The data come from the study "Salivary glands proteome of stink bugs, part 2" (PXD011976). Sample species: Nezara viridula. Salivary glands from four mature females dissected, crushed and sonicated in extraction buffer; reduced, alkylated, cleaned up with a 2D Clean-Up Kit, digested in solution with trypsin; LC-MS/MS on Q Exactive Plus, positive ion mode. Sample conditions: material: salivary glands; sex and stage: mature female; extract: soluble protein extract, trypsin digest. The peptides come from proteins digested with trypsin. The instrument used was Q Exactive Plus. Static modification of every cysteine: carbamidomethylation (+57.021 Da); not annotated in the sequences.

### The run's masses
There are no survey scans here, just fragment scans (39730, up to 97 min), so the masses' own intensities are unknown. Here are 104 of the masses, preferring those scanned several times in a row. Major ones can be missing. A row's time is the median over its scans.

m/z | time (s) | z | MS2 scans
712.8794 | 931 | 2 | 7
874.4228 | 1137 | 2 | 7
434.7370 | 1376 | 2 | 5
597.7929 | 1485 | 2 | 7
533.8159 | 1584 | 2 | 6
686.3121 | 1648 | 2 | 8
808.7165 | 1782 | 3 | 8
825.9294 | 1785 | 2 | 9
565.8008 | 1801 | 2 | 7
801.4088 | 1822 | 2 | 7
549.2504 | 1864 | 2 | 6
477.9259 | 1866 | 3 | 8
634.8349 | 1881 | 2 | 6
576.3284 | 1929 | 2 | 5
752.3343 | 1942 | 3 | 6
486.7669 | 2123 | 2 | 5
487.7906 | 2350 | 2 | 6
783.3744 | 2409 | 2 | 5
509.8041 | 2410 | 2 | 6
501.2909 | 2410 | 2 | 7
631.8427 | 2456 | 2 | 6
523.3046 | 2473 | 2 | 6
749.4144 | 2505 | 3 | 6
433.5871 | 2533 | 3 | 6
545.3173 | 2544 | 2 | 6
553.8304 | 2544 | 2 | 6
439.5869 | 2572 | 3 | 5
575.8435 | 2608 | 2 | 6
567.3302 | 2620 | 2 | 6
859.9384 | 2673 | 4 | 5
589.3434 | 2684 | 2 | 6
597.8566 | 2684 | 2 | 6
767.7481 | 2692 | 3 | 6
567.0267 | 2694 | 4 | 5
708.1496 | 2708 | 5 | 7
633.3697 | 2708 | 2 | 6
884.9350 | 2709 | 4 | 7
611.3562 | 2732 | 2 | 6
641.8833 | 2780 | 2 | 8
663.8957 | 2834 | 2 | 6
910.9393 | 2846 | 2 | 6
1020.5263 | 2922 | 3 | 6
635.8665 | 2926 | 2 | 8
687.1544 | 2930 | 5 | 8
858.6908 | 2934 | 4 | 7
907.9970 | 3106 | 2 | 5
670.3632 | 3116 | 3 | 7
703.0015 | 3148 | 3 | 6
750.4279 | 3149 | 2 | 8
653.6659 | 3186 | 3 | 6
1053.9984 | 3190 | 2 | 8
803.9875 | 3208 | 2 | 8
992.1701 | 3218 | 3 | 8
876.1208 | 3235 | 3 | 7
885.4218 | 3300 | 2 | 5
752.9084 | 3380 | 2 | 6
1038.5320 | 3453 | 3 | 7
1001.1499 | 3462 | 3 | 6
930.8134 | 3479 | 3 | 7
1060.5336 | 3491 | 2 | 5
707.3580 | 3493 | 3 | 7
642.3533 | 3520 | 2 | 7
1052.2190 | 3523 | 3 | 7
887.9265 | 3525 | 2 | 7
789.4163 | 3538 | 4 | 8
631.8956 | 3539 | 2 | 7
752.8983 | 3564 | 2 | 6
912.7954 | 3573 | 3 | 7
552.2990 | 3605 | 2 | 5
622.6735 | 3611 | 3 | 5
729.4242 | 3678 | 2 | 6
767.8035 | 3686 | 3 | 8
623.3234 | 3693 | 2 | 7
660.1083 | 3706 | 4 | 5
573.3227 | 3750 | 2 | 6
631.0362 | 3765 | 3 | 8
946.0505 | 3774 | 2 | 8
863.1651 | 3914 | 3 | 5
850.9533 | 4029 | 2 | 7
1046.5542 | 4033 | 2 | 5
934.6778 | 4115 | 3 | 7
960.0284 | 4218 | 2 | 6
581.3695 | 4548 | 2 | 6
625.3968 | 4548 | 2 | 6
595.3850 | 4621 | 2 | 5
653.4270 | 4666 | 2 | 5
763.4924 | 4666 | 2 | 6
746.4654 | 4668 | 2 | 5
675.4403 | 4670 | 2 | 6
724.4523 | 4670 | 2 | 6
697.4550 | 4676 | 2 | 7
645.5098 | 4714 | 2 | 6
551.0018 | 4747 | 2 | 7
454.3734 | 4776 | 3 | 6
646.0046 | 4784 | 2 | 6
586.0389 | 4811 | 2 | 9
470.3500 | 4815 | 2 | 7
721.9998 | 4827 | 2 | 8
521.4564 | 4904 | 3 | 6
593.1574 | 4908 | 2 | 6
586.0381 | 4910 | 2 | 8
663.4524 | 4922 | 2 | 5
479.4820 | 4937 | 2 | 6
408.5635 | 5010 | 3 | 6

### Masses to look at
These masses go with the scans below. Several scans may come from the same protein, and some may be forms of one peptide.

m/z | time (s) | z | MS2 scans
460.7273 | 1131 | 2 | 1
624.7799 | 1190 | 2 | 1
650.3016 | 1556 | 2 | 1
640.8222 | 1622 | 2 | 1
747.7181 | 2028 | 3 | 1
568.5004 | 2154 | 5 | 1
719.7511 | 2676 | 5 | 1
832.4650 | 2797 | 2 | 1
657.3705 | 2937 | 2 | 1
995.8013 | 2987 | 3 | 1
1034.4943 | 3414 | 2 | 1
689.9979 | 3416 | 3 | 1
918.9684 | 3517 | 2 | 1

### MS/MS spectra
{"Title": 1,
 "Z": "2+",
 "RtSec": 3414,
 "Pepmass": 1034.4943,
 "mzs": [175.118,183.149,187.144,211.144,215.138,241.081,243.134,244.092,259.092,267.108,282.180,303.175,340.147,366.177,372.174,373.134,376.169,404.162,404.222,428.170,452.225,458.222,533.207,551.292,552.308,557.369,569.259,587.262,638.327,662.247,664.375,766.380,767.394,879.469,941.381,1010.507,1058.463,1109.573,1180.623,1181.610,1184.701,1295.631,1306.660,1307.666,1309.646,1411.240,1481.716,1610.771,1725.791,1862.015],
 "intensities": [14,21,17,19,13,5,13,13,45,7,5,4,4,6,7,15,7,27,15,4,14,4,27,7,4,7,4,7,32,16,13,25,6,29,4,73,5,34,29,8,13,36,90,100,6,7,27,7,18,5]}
Fragment assignments: 175.118 -> y1; 187.144 -> a2; 215.138 -> b2; 244.092 -> internal-QD; 303.175 -> y2; 373.134 -> internal-QDE; 404.222 -> y3; 458.222 -> b4; 551.292 -> y4; 569.259 -> b5-H2O; 587.262 -> b5; 638.327 -> y5; 766.380 -> y6; 879.469 -> y7; 941.381 -> b8-H2O; 1010.507 -> y8; 1058.463 -> b9; 1109.573 -> y9; 1180.623 -> y10; 1295.631 -> y11; 1481.716 -> y12; 1610.771 -> y13; 1725.791 -> y14
Proposed peptide: TLQDEWDAVMLQSFTQR
Est. probability: 0.99
Source protein: Pre-mRNA-processing factor 19 (NEZAVI_LOCUS12453, A0A9P0MQX8)

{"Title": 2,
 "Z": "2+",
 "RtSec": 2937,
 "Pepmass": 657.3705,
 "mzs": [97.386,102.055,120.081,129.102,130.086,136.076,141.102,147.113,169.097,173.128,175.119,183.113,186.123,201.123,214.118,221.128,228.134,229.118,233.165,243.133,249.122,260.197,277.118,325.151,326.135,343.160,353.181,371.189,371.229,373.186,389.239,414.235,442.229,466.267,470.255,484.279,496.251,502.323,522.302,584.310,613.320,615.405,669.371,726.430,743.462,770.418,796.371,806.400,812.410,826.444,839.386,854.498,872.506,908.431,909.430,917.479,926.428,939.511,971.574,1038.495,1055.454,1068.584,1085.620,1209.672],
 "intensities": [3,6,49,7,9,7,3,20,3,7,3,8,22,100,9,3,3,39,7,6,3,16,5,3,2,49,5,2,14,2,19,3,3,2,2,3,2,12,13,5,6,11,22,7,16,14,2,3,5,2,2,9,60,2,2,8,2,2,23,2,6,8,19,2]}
Fragment assignments: 102.055 -> immonium E; 129.102 -> y1-H2O; 130.086 -> y1-NH3; 147.113 -> y1; 186.123 -> internal-NV-CO; 201.123 -> a2; 214.118 -> internal-NV; 228.134 -> internal-LN; 229.118 -> b2; 243.133 -> internal-IE; 260.197 -> y2; 325.151 -> b3-H2O; 326.135 -> b3-NH3; 343.160 -> b3; 353.181 -> internal-EQL-H2O; 371.189 -> internal-EQL; 371.229 -> y3-H2O; 389.239 -> y3; 414.235 -> a4; 442.229 -> b4; 484.279 -> internal-EQLI; 502.323 -> y4; 615.405 -> y5; 743.462 -> y6; 812.410 -> b7; 854.498 -> y7-H2O; 872.506 -> y7; 971.574 -> y8; 1068.584 -> y9-NH3; 1085.620 -> y9
Proposed peptide: DLNVEQLIEIK
Est. probability: 0.99
Source protein: Pre-mRNA-processing factor 19 (NEZAVI_LOCUS12453, A0A9P0MQX8)
Another precursor seems to contribute: IGSHTIDDSEFTFSIFR (3+, m/z 657.99): 175.119 -> y1; 496.251 -> b5; 522.302 -> y4; 669.371 -> y5; 770.418 -> y6; 839.386 -> b8

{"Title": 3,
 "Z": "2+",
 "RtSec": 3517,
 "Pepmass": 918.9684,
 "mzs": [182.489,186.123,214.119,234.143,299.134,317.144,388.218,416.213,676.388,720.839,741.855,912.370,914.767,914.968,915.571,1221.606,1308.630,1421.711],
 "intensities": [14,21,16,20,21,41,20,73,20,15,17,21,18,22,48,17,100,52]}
Fragment assignments: 186.123 -> internal-NV-CO; 214.119 -> internal-NV; 234.143 -> y2; 299.134 -> b3-H2O; 317.144 -> b3; 388.218 -> a4; 416.213 -> b4; 676.388 -> y6; 1221.606 -> y11; 1308.630 -> y12; 1421.711 -> y13
Proposed peptide: TTNVLSADDMIESLLSK
Est. probability: 0.90
Source protein: EH domain-containing protein (NEZAVI_LOCUS13449, A0A9P0MVL0)

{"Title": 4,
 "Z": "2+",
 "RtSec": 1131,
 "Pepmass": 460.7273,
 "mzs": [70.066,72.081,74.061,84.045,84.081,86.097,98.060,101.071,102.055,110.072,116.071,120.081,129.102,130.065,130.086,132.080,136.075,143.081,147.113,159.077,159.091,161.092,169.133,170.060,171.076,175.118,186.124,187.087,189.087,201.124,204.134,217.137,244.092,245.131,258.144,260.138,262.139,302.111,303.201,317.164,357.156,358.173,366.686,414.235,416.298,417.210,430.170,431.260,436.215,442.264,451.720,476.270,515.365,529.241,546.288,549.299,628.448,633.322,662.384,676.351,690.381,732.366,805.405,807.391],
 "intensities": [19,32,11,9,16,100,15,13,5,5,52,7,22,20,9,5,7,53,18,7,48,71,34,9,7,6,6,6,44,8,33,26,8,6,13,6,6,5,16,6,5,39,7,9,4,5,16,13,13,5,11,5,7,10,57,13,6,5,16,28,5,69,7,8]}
Fragment assignments: 72.081 -> immonium V; 74.061 -> immonium T; 84.045 -> immonium Q-NH3; 84.081 -> immonium K-NH3; 101.071 -> immonium Q; 129.102 -> y1-H2O; 130.086 -> y1-NH3; 147.113 -> y1; 159.091 -> immonium W; 161.092 -> a2; 171.076 -> b2-H2O; 186.124 -> y2-H2O; 189.087 -> b2; 204.134 -> y2; 244.092 -> internal-DQ; 302.111 -> internal-WD; 303.201 -> y3; 357.156 -> b3-H2O; 358.173 -> y6-NH3++; 366.686 -> y6++; 414.235 -> y4-NH3; 417.210 -> y7++; 430.170 -> internal-WDQ; 431.260 -> y4; 451.720 -> p-H2O++; 529.241 -> internal-WDQV; 546.288 -> y5; 732.366 -> y6
Proposed peptide: STWDQVGK
Est. probability: 0.99
Source protein: EF-hand domain-containing protein (NEZAVI_LOCUS13212, A0A9P0MVC5)

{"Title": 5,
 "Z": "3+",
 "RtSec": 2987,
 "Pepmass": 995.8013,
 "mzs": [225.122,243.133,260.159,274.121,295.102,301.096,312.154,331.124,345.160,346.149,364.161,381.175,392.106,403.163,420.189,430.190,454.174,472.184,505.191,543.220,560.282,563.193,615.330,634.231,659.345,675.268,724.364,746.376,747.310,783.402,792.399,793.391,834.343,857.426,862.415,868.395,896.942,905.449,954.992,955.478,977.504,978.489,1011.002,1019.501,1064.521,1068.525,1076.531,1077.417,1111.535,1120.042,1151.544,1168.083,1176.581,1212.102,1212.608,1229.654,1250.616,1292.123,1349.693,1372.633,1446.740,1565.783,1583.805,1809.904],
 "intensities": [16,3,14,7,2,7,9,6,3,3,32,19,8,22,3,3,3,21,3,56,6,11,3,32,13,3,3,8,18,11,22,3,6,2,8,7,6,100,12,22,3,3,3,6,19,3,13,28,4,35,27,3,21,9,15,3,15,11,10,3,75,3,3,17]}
Fragment assignments: 225.122 -> b2-H2O; 243.133 -> b2; 274.121 -> internal-LC; 331.124 -> internal-SNE; 345.160 -> internal-CAL; 346.149 -> internal-PEH-H2O; 364.161 -> internal-PEH; 392.106 -> internal-CCA; 403.163 -> b3; 430.190 -> internal-SNEV; 505.191 -> internal-LCCA; 560.282 -> internal-PEHPV; 563.193 -> b4; 634.231 -> b5; 659.345 -> internal-PEHPVV; 747.310 -> b6; 783.402 -> y14-H2O++; 792.399 -> y14++; 834.343 -> b7; 868.395 -> y7; 896.942 -> y16-NH3++; 905.449 -> y16++; 954.992 -> y17++; 1011.002 -> y18-NH3++; 1019.501 -> y18++; 1064.521 -> y9; 1076.531 -> y19++; 1077.417 -> b9; 1111.535 -> y20-NH3++; 1120.042 -> y20++; 1151.544 -> y10; 1168.083 -> y21-NH3++; 1176.581 -> y21++; 1212.102 -> y22++; 1212.608 -> y22++ isotope; 1250.616 -> y11; 1292.123 -> y23++; 1349.693 -> y12; 1446.740 -> y13; 1565.783 -> y14-H2O; 1583.805 -> y14; 1809.904 -> y16
Proposed peptide: [Acetyl]-SLCCALSNEVPEHPVVSPVSGCIFER
Est. probability: 0.99
Source protein: Pre-mRNA-processing factor 19 (NEZAVI_LOCUS12453, A0A9P0MQX8)

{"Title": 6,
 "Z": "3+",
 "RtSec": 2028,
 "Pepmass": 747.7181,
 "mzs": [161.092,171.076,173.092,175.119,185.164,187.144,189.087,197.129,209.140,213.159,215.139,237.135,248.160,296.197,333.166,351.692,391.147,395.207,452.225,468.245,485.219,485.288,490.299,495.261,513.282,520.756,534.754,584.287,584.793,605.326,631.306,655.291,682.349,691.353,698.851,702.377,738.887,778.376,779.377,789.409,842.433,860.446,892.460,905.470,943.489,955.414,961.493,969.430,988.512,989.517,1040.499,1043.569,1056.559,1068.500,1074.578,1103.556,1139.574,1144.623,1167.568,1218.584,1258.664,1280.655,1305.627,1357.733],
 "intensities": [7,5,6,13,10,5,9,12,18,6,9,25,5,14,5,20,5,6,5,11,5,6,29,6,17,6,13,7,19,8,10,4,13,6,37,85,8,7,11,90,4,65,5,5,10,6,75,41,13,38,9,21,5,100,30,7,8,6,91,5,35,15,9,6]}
Fragment assignments: 173.092 -> internal-TA; 175.119 -> y1; 185.164 -> a2; 187.144 -> internal-IT-CO; 197.129 -> internal-IT-H2O; 213.159 -> b2; 215.139 -> internal-IT; 351.692 -> y6++; 395.207 -> y7++; 485.219 -> b8++; 485.288 -> a4; 490.299 -> y4; 513.282 -> b4; 534.754 -> b9++; 584.287 -> b10++; 605.326 -> y5; 655.291 -> internal-PDEDVV; 682.349 -> b12-H2O++; 691.353 -> b12++; 702.377 -> y6; 789.409 -> y7; 842.433 -> y8-H2O; 860.446 -> y8; 943.489 -> y9-H2O; 961.493 -> y9; 969.430 -> b8; 1040.499 -> a9; 1056.559 -> y10-H2O; 1068.500 -> b9; 1074.578 -> y10; 1139.574 -> a10; 1167.568 -> b10; 1280.655 -> b11
Proposed peptide: VIYHPDEDVVITASPDTTIR
Est. probability: 0.99
Source protein: Pre-mRNA-processing factor 19 (NEZAVI_LOCUS12453, A0A9P0MQX8)
Another precursor seems to contribute: TSSDNPLFYGYTK (2+, m/z 746.85): 189.087 -> b2; 248.160 -> y2; 391.147 -> b4; 468.245 -> y4; 631.306 -> y5; 778.376 -> y6; 988.512 -> y8

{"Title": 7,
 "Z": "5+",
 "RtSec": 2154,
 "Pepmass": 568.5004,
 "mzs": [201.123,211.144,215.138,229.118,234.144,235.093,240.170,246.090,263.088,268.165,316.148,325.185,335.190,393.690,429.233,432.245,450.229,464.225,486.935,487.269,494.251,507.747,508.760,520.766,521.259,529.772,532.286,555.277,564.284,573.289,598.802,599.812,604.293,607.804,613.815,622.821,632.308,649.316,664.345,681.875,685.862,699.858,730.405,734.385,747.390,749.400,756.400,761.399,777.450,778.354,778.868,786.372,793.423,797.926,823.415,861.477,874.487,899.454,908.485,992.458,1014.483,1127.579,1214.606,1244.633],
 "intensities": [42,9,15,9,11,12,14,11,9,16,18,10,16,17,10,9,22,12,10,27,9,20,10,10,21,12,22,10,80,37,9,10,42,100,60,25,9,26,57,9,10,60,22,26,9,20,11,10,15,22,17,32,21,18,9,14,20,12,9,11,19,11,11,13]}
Fragment assignments: 201.123 -> b2; 229.118 -> internal-LD; 234.144 -> y2; 268.165 -> internal-PGL; 316.148 -> internal-SLD; 335.190 -> y3; 393.690 -> y7++; 429.233 -> internal-LSLD; 450.229 -> y8++; 494.251 -> b10++; 507.747 -> y9++; 520.766 -> b11-H2O++; 521.259 -> y5; 529.772 -> b11++; 532.286 -> y15+++; 555.277 -> y10-H2O++; 564.284 -> y10++; 573.289 -> b12++; 598.802 -> y11-H2O++; 607.804 -> y11++; 613.815 -> b13-H2O++; 622.821 -> b13++; 632.308 -> b7-H2O; 649.316 -> y6; 664.345 -> y12++; 699.858 -> b15++; 747.390 -> b16-H2O++; 749.400 -> y14++; 756.400 -> b16++; 786.372 -> y7; 797.926 -> y15++; 899.454 -> y8; 1014.483 -> y9; 1127.579 -> y10; 1214.606 -> y11; 1244.633 -> b13
Proposed peptide: TVASHPGLHSASVPGILSLDIHQADTSK
Est. probability: 0.99
Source protein: Pre-mRNA-processing factor 19 (NEZAVI_LOCUS12453, A0A9P0MQX8)

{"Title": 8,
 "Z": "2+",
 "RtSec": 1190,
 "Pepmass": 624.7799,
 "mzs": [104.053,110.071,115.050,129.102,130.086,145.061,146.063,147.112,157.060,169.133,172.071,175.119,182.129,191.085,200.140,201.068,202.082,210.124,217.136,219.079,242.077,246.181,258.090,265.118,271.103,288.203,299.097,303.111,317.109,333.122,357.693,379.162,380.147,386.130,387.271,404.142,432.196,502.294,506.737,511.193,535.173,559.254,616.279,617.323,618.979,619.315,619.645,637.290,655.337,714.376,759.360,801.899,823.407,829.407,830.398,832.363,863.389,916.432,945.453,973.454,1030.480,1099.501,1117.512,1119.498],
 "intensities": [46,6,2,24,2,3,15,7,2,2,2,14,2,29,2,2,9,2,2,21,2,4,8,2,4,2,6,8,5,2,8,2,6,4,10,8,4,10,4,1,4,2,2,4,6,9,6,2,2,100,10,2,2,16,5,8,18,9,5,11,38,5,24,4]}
Fragment assignments: 104.053 -> immonium M; 115.050 -> internal-GG; 145.061 -> internal-SG; 175.119 -> y1; 191.085 -> a2; 201.068 -> b2-H2O; 202.082 -> internal-SGG; 219.079 -> b2; 258.090 -> b3-H2O; 288.203 -> y2; 317.109 -> internal-GGSD; 333.122 -> b4; 357.693 -> y6++; 387.271 -> y3; 502.294 -> y4; 506.737 -> y10-H2O++; 559.254 -> y11++; 617.323 -> y5; 714.376 -> y6; 829.407 -> y7; 916.432 -> y8; 973.454 -> y9; 1030.480 -> y10; 1099.501 -> y11-H2O; 1117.512 -> y11
Proposed peptide: MSGGSDPDDVIR
Est. probability: 0.99
Source protein: EF-hand domain-containing protein (NEZAVI_LOCUS13212, A0A9P0MVC5)

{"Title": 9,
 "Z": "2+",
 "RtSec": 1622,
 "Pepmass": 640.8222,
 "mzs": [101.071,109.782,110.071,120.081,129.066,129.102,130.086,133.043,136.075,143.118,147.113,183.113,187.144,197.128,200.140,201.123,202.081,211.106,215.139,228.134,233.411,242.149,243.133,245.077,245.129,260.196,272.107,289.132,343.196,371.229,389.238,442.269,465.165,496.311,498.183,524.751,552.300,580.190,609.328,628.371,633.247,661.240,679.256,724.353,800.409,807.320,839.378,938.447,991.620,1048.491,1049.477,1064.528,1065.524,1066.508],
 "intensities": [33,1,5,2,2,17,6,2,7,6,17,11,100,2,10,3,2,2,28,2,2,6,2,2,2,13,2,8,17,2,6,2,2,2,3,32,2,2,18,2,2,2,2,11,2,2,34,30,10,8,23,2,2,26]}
Fragment assignments: 101.071 -> immonium Q; 129.102 -> y1-H2O; 130.086 -> y1-NH3; 136.075 -> immonium Y; 147.113 -> y1; 187.144 -> a2; 197.128 -> b2-H2O; 200.140 -> internal-QV-CO; 215.139 -> b2; 228.134 -> internal-QV; 242.149 -> internal-LQ; 243.133 -> internal-EI; 260.196 -> y2; 343.196 -> b3; 371.229 -> y3-H2O; 389.238 -> y3; 442.269 -> b4; 524.751 -> y9-H2O++; 552.300 -> y4; 609.328 -> y5; 724.353 -> y6; 839.378 -> y7; 938.447 -> y8; 1048.491 -> y9-H2O; 1049.477 -> y9-NH3; 1066.508 -> y9
Proposed peptide: TLQVDDGYEIK
Est. probability: 0.99
Source protein: Pre-mRNA-processing factor 19 (NEZAVI_LOCUS12453, A0A9P0MQX8)

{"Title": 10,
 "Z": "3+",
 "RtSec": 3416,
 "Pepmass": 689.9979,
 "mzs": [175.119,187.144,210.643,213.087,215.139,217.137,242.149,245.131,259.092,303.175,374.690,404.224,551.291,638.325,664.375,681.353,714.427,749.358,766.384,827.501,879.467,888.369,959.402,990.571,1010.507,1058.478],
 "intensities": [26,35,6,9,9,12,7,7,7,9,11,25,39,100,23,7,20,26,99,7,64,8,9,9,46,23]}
Same neutral mass as scan 1, in a different charge state and at about the same time. Recurring here: that scan's y1, y2, y3, y4, y5, y6, y7 and y8.
Fragment assignments: 175.119 -> y1; 187.144 -> a2; 215.139 -> b2; 217.137 -> internal-ML-CO; 242.149 -> internal-LQ; 245.131 -> internal-ML; 303.175 -> y2; 374.690 -> y6-H2O++; 404.224 -> y3; 551.291 -> y4; 638.325 -> y5; 749.358 -> y6-NH3; 766.384 -> y6; 879.467 -> y7; 888.369 -> b7; 959.402 -> b8; 1010.507 -> y8; 1058.478 -> b9
Proposed peptide: TLQDEWDAVMLQSFTQR
Est. probability: 0.99
Source protein: Pre-mRNA-processing factor 19 (NEZAVI_LOCUS12453, A0A9P0MQX8)

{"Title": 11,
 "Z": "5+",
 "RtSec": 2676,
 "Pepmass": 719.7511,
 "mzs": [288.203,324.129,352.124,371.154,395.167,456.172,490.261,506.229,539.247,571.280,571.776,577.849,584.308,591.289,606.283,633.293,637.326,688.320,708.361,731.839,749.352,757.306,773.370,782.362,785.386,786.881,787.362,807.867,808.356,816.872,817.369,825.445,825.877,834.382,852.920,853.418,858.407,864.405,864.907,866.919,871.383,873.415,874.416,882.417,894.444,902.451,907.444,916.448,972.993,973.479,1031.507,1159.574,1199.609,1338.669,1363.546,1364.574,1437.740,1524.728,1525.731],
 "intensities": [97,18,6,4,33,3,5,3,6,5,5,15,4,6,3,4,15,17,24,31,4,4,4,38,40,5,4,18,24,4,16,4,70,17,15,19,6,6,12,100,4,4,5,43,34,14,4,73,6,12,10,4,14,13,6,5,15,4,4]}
Fragment assignments: 288.203 -> y2; 324.129 -> b3; 371.154 -> internal-PTGD; 395.167 -> b4; 490.261 -> y4; 571.280 -> y9-H2O++; 571.776 -> y9-NH3++; 591.289 -> b6; 637.326 -> y5; 688.320 -> y11++; 708.361 -> y6; 731.839 -> y12++; 749.352 -> b8; 782.362 -> y13++; 785.386 -> b16++; 816.872 -> y14-H2O++; 817.369 -> y14-NH3++; 825.877 -> y14++; 866.919 -> b17++; 873.415 -> y15-H2O++; 882.417 -> y15++; 894.444 -> y7; 907.444 -> b18-H2O++; 916.448 -> b18++; 972.993 -> b19++; 1031.507 -> y8; 1159.574 -> y9; 1199.609 -> b12
Proposed peptide: AHDAPVTGLSLHPTGDYVLSTSTDQHWAFSDIR
Est. probability: 0.99
Source protein: Pre-mRNA-processing factor 19 (NEZAVI_LOCUS12453, A0A9P0MQX8)

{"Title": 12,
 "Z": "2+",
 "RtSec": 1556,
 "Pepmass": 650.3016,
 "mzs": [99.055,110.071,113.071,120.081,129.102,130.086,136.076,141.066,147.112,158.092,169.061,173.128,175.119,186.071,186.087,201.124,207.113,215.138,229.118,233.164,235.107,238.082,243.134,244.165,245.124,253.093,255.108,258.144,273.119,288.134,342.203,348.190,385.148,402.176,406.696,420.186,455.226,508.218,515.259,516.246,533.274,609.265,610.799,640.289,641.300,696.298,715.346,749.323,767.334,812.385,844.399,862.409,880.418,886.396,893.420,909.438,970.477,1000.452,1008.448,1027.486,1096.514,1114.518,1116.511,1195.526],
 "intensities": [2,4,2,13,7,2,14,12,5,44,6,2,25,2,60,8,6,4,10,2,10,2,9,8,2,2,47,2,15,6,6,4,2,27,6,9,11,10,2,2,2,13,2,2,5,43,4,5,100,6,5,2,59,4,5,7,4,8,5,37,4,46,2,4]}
Fragment assignments: 120.081 -> immonium F; 158.092 -> a2; 169.061 -> b2-NH3; 175.119 -> y1; 186.087 -> b2; 207.113 -> internal-SF-CO; 235.107 -> internal-SF; 245.124 -> a3; 255.108 -> b3-H2O; 273.119 -> b3; 348.190 -> internal-SFI; 402.176 -> b4-H2O; 420.186 -> b4; 508.218 -> y4; 515.259 -> b5-H2O; 516.246 -> b5-NH3; 533.274 -> b5; 609.265 -> y5; 641.300 -> p-H2O++; 696.298 -> y6; 749.323 -> y7-H2O; 767.334 -> y7; 880.418 -> y8; 1027.486 -> y9; 1096.514 -> y10-H2O; 1114.518 -> y10
Proposed peptide: NASFIASTSMDR
Est. probability: 0.99
Source protein: Pre-mRNA-processing factor 19 (NEZAVI_LOCUS12453, A0A9P0MQX8)

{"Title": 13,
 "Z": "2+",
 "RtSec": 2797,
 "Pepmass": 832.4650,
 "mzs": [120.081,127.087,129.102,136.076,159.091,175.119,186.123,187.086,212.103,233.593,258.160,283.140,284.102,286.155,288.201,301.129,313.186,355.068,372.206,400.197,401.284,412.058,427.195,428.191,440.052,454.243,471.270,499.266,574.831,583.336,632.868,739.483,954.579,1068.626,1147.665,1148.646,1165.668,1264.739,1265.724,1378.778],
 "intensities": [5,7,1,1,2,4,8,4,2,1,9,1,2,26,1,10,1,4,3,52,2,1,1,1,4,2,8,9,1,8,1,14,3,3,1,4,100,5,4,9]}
Fragment assignments: 159.091 -> immonium W; 175.119 -> y1; 212.103 -> internal-PN; 258.160 -> a2; 286.155 -> b2; 288.201 -> y2; 301.129 -> internal-WN; 372.206 -> a3; 400.197 -> b3; 401.284 -> y3; 427.195 -> internal-PNSQ; 471.270 -> a4; 499.266 -> b4; 574.831 -> y10-NH3++; 583.336 -> y10++; 632.868 -> y11++; 739.483 -> y6; 954.579 -> y8; 1068.626 -> y9; 1147.665 -> y10-H2O; 1148.646 -> y10-NH3; 1165.668 -> y10; 1264.739 -> y11; 1378.778 -> y12
Proposed peptide: VWNVPNSQPLQLLR
Est. probability: 0.99
Source protein: Pre-mRNA-processing factor 19 (NEZAVI_LOCUS12453, A0A9P0MQX8)

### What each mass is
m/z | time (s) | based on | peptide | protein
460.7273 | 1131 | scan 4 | STWDQVGK | EF-hand domain-containing protein (A0A9P0MVC5)
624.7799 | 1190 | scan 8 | MSGGSDPDDVIR | EF-hand domain-containing protein (A0A9P0MVC5)
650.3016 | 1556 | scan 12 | NASFIASTSMDR | Pre-mRNA-processing factor 19 (A0A9P0MQX8)
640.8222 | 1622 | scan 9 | TLQVDDGYEIK | Pre-mRNA-processing factor 19 (A0A9P0MQX8)
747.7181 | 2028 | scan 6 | VIYHPDEDVVITASPDTTIR | Pre-mRNA-processing factor 19 (A0A9P0MQX8)
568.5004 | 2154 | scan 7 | TVASHPGLHSASVPGILSLDIHQADTSK | Pre-mRNA-processing factor 19 (A0A9P0MQX8)
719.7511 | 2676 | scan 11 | AHDAPVTGLSLHPTGDYVLSTSTDQHWAFSDIR | Pre-mRNA-processing factor 19 (A0A9P0MQX8)
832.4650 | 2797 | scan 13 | VWNVPNSQPLQLLR | Pre-mRNA-processing factor 19 (A0A9P0MQX8)
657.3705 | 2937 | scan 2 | DLNVEQLIEIK | Pre-mRNA-processing factor 19 (A0A9P0MQX8)
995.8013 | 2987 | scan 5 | [Acetyl]-SLCCALSNEVPEHPVVSPVSGCIFER | Pre-mRNA-processing factor 19 (A0A9P0MQX8)
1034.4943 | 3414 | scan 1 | TLQDEWDAVMLQSFTQR | Pre-mRNA-processing factor 19 (A0A9P0MQX8)
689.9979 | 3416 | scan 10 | TLQDEWDAVMLQSFTQR | Pre-mRNA-processing factor 19 (A0A9P0MQX8)
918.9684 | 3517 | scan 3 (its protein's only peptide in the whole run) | TTNVLSADDMIESLLSK | EH domain-containing protein (A0A9P0MVL0) (rests on one peptide)

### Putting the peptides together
- Scans 1, 2, 5, 6, 7, 9, 10, 11, 12 and 13: 9 peptides of Pre-mRNA-processing factor 19 (NEZAVI_LOCUS12453, A0A9P0MQX8). These scans cover residues 2-27, 46-56, 77-93, 209-236, 270-336, 429-439 and 486-497 of its 504 residues.
- Scans 4 and 8: 2 peptides of EF-hand domain-containing protein (NEZAVI_LOCUS13212, A0A9P0MVC5). These scans cover residues 91-98 and 129-140 of its 204 residues.